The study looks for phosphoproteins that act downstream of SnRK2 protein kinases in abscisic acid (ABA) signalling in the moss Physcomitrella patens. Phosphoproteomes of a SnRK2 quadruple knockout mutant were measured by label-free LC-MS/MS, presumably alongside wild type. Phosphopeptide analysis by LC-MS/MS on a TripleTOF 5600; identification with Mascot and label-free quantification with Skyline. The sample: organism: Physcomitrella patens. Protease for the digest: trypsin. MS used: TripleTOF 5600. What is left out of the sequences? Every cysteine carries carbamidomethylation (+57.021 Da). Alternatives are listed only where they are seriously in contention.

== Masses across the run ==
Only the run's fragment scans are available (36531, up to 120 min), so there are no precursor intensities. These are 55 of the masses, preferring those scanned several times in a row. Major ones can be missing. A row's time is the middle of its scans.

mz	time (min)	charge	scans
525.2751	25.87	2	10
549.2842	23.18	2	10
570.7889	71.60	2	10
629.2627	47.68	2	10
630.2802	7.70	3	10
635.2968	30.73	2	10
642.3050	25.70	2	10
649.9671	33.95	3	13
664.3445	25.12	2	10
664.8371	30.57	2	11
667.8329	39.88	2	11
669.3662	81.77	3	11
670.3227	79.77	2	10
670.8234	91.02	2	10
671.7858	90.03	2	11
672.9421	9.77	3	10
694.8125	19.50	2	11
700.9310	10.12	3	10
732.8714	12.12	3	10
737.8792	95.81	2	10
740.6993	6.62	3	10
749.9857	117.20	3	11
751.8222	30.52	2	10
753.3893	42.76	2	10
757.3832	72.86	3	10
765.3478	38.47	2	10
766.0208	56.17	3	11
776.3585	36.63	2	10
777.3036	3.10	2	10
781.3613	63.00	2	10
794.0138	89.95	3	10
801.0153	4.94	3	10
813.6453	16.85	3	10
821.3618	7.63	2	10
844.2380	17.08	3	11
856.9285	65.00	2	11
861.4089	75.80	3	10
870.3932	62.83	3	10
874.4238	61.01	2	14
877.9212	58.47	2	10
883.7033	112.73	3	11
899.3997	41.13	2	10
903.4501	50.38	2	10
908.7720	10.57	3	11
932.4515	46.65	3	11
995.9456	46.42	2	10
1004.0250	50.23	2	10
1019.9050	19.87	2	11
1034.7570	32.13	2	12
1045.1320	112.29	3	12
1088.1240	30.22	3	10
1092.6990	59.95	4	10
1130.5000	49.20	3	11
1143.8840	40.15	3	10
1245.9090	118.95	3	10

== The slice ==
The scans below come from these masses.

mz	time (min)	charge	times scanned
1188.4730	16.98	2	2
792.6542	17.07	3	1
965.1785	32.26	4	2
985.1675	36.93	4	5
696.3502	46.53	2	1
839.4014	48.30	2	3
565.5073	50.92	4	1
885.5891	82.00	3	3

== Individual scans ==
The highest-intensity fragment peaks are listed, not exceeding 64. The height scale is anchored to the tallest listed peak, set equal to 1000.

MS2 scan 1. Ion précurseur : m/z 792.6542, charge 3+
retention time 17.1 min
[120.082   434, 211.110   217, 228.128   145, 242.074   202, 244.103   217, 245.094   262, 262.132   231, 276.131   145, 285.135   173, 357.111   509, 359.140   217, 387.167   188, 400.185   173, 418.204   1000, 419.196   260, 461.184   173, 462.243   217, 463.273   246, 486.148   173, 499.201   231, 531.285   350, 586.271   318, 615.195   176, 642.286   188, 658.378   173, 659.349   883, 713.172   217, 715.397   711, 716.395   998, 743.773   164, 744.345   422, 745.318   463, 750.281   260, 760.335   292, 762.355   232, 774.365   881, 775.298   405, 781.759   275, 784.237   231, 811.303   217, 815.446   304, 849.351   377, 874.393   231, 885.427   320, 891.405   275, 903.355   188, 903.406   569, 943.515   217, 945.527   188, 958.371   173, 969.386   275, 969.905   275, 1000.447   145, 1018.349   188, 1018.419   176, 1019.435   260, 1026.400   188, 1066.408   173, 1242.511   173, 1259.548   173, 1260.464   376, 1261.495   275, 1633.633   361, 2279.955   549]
Ions assigned: y3 +NER at 418.204 | y4 +I at 531.285 | y5 +Q at 659.349 | y6 +D at 774.365 | y7 +E at 903.406 | b5 at 586.271 | b7 +SA at 744.345 | b8 +F at 891.405 | y8-H2O at 1000.447 | y18-NH3^2+ at 1066.408 | b2-NH3 at 211.110 | b8-NH3 at 874.393 | NPM[+15.9949] internal at 359.140 | Imm-F at 120.082
Match: INNPM[+15.9949]SAFQDS[+79.9663]GDEDQINER, probability 0.90

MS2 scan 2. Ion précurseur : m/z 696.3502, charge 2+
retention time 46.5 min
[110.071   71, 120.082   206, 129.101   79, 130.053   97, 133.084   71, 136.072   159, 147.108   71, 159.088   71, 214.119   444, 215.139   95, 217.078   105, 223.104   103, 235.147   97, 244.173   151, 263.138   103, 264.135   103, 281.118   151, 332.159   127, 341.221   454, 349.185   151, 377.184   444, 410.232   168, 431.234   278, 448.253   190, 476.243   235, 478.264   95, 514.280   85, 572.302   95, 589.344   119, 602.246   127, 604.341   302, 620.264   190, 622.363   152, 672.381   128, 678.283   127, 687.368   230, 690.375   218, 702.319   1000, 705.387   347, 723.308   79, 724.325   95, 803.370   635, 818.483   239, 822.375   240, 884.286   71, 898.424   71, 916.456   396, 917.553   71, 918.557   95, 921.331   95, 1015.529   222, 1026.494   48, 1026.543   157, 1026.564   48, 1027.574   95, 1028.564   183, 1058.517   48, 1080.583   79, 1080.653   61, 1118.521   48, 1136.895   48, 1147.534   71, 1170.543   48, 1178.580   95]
Ions assigned: y3 +PPK at 341.221 | y6 +PPS[+79.9663] at 702.319 | y7 +T at 803.370 | y8 +L at 916.456 | y9 +V at 1015.529 | y10 +Y at 1178.580 | b2 +VN at 214.119 | b3 +Y at 377.184 | b4 +V at 476.243 | b5 +L at 589.344 | b6 +T at 690.375 | y1-H2O at 129.101 | y4-H3PO4 at 410.232 | y6-H3PO4 at 604.341 | y7-H3PO4 at 705.387 | y8-H3PO4 at 818.483 | y9-H3PO4 at 917.553 | b5-NH3 at 572.302 | b6-H2O at 672.381 | a3 at 349.185 | a4 at 448.253 | LT internal at 215.139 | YV-CO internal at 235.147 | YV internal at 263.138
Match: VNYVLTPPS[+79.9663]PPK, probability 0.99

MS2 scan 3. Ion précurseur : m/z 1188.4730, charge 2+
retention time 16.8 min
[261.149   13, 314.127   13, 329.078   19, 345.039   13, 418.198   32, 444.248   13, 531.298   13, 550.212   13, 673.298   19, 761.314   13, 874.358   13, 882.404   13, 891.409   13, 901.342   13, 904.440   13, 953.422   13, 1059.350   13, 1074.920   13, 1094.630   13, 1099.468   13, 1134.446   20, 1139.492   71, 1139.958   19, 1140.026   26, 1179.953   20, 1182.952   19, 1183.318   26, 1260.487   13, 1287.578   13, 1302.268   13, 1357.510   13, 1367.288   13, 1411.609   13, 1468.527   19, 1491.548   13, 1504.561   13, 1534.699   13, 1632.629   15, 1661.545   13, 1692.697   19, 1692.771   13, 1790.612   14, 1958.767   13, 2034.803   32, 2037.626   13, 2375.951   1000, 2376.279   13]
The same neutral mass as scan 1, at another charge and at about the same time. Shared peaks include that scan's b8, y3 and y4.
Ions assigned: y3 +NER at 418.198 | y4 +I at 531.298 | y11 at 1357.510 | y13 +FQ at 1632.629 | y17 at 2034.803 | y18^2+ +N at 1074.920 | b6 at 673.298 | b8 +AF at 891.409 | b17 at 1958.767 | y12-NH3 at 1468.527 | y15-H3PO4 at 1692.697 | precursor-H3PO4^2+ at 1139.492 | precursor-NH3^2+ at 1179.953 | precursor at 2375.951
Match: INNPM[+15.9949]SAFQDS[+79.9663]GDEDQINER, probability 0.85; else anything else, probability 0.15

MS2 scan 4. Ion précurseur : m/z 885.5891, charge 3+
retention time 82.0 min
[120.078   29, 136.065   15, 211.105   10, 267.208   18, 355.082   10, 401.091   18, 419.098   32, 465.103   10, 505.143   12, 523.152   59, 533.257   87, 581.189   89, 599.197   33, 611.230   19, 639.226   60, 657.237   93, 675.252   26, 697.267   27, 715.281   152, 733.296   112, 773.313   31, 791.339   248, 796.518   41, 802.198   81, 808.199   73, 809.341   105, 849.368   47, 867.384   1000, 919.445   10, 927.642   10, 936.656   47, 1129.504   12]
Ions assigned: none
Match: no peptide assigned

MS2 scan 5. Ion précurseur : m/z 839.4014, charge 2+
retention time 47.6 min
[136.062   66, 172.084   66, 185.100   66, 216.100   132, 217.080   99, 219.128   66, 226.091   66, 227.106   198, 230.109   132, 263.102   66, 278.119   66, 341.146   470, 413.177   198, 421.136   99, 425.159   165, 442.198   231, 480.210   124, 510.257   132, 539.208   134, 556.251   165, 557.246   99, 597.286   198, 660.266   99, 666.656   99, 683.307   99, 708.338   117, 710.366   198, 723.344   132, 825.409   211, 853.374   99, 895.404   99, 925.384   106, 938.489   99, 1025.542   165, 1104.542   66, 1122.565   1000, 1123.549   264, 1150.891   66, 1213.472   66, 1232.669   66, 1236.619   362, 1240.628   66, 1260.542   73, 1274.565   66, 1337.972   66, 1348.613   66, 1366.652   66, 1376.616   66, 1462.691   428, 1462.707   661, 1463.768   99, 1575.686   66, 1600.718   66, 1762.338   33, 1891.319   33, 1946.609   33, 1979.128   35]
Ions assigned: y4 at 510.257 | y5 +S at 597.286 | y6 +L at 710.366 | y7 +D at 825.409 | y8 +I at 938.489 | y10 +PS at 1122.565 | y11 +N at 1236.619 | y13 +PE at 1462.707 | b2 +TN at 216.100 | b4 +PE at 442.198 | y10-H2O at 1104.542 | y12-NH3 at 1348.613 | y13-NH3^2+ at 723.344 | b4-NH3 at 425.159 | b5-NH3 at 539.208 | NPE internal at 341.146
Match: TNPENPSIDLSSEFK, probability 0.99

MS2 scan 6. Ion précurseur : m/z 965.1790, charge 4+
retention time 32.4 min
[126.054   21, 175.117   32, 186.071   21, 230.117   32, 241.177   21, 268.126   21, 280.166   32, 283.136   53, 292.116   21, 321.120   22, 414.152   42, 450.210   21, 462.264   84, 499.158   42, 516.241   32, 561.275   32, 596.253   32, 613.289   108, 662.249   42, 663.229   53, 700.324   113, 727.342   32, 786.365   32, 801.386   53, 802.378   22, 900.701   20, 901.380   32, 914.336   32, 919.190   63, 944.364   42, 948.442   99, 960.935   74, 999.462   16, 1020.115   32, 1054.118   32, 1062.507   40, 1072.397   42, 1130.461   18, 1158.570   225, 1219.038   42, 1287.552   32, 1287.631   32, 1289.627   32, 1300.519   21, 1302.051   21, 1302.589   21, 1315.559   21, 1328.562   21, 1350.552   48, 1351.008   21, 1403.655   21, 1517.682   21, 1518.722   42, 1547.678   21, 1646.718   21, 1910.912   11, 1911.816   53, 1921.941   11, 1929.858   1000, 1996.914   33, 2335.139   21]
Ions assigned: y1 +R at 175.117 | y4 +PED at 516.241 | y5 +P at 613.289 | y6 +S at 700.324 | y7 +T at 801.386 | y8 +F at 948.442 | y10 +PL at 1158.570 | y11 +E at 1287.631 | y13 +DD at 1517.682 | y17 at 1996.914 | b4 at 499.158 | b8 at 944.364 | b9 +Q at 1072.397 | b24^2+ at 1350.552 | b24^3+ at 900.701 | a3 at 414.152 | precursor-NH3^4+ at 960.935
Match: [+42.0106]-M[+15.9949]DHGYPANQGPTPAHNDIHTQDDEPLFTSPPEDR, probability 0.90

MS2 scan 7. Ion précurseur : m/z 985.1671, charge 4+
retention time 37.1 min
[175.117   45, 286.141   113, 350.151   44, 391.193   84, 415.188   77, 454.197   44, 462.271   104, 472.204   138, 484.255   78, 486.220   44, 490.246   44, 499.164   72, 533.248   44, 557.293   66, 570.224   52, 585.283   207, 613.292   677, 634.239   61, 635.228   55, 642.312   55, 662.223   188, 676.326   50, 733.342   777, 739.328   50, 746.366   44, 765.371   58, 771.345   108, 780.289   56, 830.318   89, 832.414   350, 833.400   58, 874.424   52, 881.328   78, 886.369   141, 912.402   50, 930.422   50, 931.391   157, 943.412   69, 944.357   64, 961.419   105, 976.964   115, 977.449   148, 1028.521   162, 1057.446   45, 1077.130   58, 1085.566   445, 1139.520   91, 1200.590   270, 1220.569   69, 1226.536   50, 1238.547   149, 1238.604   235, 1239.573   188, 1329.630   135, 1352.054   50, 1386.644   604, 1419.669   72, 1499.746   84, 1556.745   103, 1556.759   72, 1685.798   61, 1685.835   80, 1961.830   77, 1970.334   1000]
Relative to scan 6, this peptide measures about 79.95 Da heavier. The peaks in common include scan 6's b4, b8, y1 and y5. Shifted by that mass: that scan's y6 to 780.289, y7 to 881.328, y10 to 1238.547.
Ions assigned: y1 +R at 175.117 | y5 at 613.292 | y6 +S[+79.9663] at 780.289 | y7 +T at 881.328 | y10 +PLF at 1238.547 | b4 at 499.164 | b5 +Y at 662.223 | b7 +PA at 830.318 | b8 +N at 944.357 | b17^2+ at 931.391 | y8-H3PO4 at 930.422
Match: [+42.0106]-M[+15.9949]DHGYPANQGPTPAHNDIHTQDDEPLFTS[+79.9663]PPEDR, probability 0.85; else anything else, probability 0.15
Probable co-eluting peptide: DAVEGLGEDGPVVGGEVTDR, 2+, precursor 985.97. Ions: b3 at 286.141 | y3 at 391.193 | b5 at 472.204 | b7 at 642.312 | y6 at 676.326 | y7 at 733.342 | y8 at 832.414 | b12 at 1139.520 | y12 at 1200.590 | y13 at 1329.630 | y14 at 1386.644 | y16 at 1556.759 | y17 at 1685.798

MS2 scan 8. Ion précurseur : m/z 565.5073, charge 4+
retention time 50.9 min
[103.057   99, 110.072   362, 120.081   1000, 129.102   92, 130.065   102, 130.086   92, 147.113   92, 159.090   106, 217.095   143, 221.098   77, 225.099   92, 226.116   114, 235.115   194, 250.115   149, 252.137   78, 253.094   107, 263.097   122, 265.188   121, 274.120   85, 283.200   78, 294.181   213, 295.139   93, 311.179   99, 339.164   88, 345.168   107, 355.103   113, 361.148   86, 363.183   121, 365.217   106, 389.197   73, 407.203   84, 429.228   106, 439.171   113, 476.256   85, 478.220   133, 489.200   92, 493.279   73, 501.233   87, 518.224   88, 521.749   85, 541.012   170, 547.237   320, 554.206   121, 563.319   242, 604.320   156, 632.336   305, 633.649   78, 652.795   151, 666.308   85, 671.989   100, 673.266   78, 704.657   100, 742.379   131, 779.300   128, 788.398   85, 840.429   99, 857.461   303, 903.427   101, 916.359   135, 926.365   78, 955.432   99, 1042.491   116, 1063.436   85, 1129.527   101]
Ions assigned: y1 +K at 147.113 | y2 +F at 294.181 | y3 +A at 365.217 | y5 +PT at 563.319 | y8 +PQS[+79.9663] at 955.432 | y8^2+ at 478.220 | y16^3+ at 666.308 | y17^3+ +D at 704.657 | b7 at 926.365 | b8 +H at 1063.436 | b10^2+ +LQ at 652.795 | y1-H2O at 129.102 | y1-NH3 at 130.086 | y6-H3PO4 at 632.336 | y8-H3PO4 at 857.461 | y8-H3PO4^2+ at 429.228 | precursor-H3PO4^4+ at 541.012 | DH-CO internal at 225.099 | DH internal at 253.094 | WDH internal at 439.171 | PQHLQ internal at 604.320 | Imm-H at 110.072 | Imm-F at 120.081 | Imm-W at 159.090
Match: FDWDHPQHLQPQS[+79.9663]PTAFK, probability 0.99

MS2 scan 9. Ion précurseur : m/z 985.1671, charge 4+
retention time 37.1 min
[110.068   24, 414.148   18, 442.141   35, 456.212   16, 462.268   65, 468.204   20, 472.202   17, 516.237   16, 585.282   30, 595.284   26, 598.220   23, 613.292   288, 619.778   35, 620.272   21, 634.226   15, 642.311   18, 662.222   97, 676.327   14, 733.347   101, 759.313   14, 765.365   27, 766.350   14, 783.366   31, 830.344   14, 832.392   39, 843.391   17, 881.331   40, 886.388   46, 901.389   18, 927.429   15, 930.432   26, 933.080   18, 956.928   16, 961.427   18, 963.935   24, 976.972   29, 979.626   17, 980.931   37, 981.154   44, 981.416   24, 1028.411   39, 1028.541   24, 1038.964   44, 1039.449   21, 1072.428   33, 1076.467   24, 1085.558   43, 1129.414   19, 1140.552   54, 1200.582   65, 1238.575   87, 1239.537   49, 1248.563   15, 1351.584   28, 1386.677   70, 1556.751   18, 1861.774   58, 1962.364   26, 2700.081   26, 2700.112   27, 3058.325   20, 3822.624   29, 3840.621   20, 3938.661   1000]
Same precursor as scan 7 and at about the same time. Shared peaks include that scan's b5, y5 and y7.
Ions assigned: y4 at 516.237 | y5 +P at 613.292 | y7 +TS[+79.9663] at 881.331 | y8 +F at 1028.411 | y10^2+ +PL at 619.778 | y17^2+ at 1038.964 | b3 +[+42.0106]-M[+15.9949]DH at 442.141 | b5 +GY at 662.222 | b9 at 1072.428 | b17 at 1861.774 | b24 at 2700.112 | y5-H2O at 595.284 | y7-H3PO4 at 783.366 | y8-H3PO4 at 930.432 | y10-H3PO4 at 1140.552 | a3 at 414.148
Match: [+42.0106]-M[+15.9949]DHGYPANQGPTPAHNDIHTQDDEPLFTS[+79.9663]PPEDR, probability 0.80; else [+42.0106]-M[+15.9949]DHGYPANQGPTPAHNDIHTQDDEPLFT[+79.9663]SPPEDR, probability 0.10
Probable co-eluting peptide: DAVEGLGEDGPVVGGEVTDR, 2+, precursor 985.97. Ions: b5 at 472.202 | b7 at 642.311 | y6 at 676.327 | y7 at 733.347 | y10 at 1028.541 | y11 at 1085.558 | y12 at 1200.582 | y16 at 1556.751

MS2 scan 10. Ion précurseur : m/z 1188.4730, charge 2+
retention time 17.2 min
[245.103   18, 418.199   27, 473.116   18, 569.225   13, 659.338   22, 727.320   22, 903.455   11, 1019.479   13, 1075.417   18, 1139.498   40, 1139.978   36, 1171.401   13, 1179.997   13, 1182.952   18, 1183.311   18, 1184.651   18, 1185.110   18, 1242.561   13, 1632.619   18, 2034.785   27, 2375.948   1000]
Same precursor as scan 3 and at about the same time. Recurring here: that scan's y3, y13 and y17.
Ions assigned: y3 +NER at 418.199 | y5 +QI at 659.338 | y13 at 1632.619 | y17 at 2034.785 | b9 at 1019.479 | b7-NH3 at 727.320 | precursor-H3PO4^2+ at 1139.498 | precursor at 2375.948
Match: INNPM[+15.9949]SAFQDS[+79.9663]GDEDQINER, probability 0.75; else anything else, probability 0.25

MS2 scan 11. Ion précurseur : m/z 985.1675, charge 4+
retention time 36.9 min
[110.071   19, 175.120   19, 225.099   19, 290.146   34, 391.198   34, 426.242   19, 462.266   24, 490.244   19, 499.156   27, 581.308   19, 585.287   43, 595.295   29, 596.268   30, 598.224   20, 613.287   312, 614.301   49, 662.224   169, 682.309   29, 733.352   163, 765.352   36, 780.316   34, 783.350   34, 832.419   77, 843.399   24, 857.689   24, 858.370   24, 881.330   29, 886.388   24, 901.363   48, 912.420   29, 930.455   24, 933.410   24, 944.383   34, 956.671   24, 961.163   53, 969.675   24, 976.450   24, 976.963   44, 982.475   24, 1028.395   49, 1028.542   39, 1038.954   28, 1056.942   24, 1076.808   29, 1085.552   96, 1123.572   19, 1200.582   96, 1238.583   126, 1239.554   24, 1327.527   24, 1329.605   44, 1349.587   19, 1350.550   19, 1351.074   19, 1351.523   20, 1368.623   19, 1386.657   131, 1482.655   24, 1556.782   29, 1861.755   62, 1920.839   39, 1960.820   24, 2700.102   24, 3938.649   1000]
The same precursor as scan 7 and at about the same time. Shared peaks include scan 7's b4, b5, y1, y5 and y7.
Ions assigned: y1 +R at 175.120 | y2 +D at 290.146 | y5 +PPE at 613.287 | y7 +TS[+79.9663] at 881.330 | y8 +F at 1028.395 | y17^2+ at 1038.954 | b4 at 499.156 | b5 +Y at 662.224 | b12 at 1327.527 | b17 at 1861.755 | b23^3+ at 857.689 | b24 +E at 2700.102 | b24^2+ at 1350.550 | y5-H2O at 595.295 | y5-NH3 at 596.268 | y6-H3PO4 at 682.309 | y7-H3PO4 at 783.350 | y11-H2O at 1349.587 | y16-H3PO4^2+ at 933.410 | b5-CH4SO at 598.224 | Imm-H at 110.071
Match: [+42.0106]-M[+15.9949]DHGYPANQGPTPAHNDIHTQDDEPLFTS[+79.9663]PPEDR, probability 0.85; else anything else, probability 0.15
Probable co-eluting peptide: DAVEGLGEDGPVVGGEVTDR, 2+, precursor 985.97. Ions: b6 at 585.287 | y8 at 832.419 | y11 at 1085.552 | y12 at 1200.582 | b13 at 1238.583

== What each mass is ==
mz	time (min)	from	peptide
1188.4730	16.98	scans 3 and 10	INNPM[+15.9949]SAFQDS[+79.9663]GDEDQINER
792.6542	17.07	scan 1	INNPM[+15.9949]SAFQDS[+79.9663]GDEDQINER
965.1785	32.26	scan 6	[+42.0106]-M[+15.9949]DHGYPANQGPTPAHNDIHTQDDEPLFTSPPEDR
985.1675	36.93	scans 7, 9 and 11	[+42.0106]-M[+15.9949]DHGYPANQGPTPAHNDIHTQDDEPLFTS[+79.9663]PPEDR
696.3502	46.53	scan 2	VNYVLTPPS[+79.9663]PPK
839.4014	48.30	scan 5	TNPENPSIDLSSEFK
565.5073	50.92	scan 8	FDWDHPQHLQPQS[+79.9663]PTAFK
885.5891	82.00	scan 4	unknown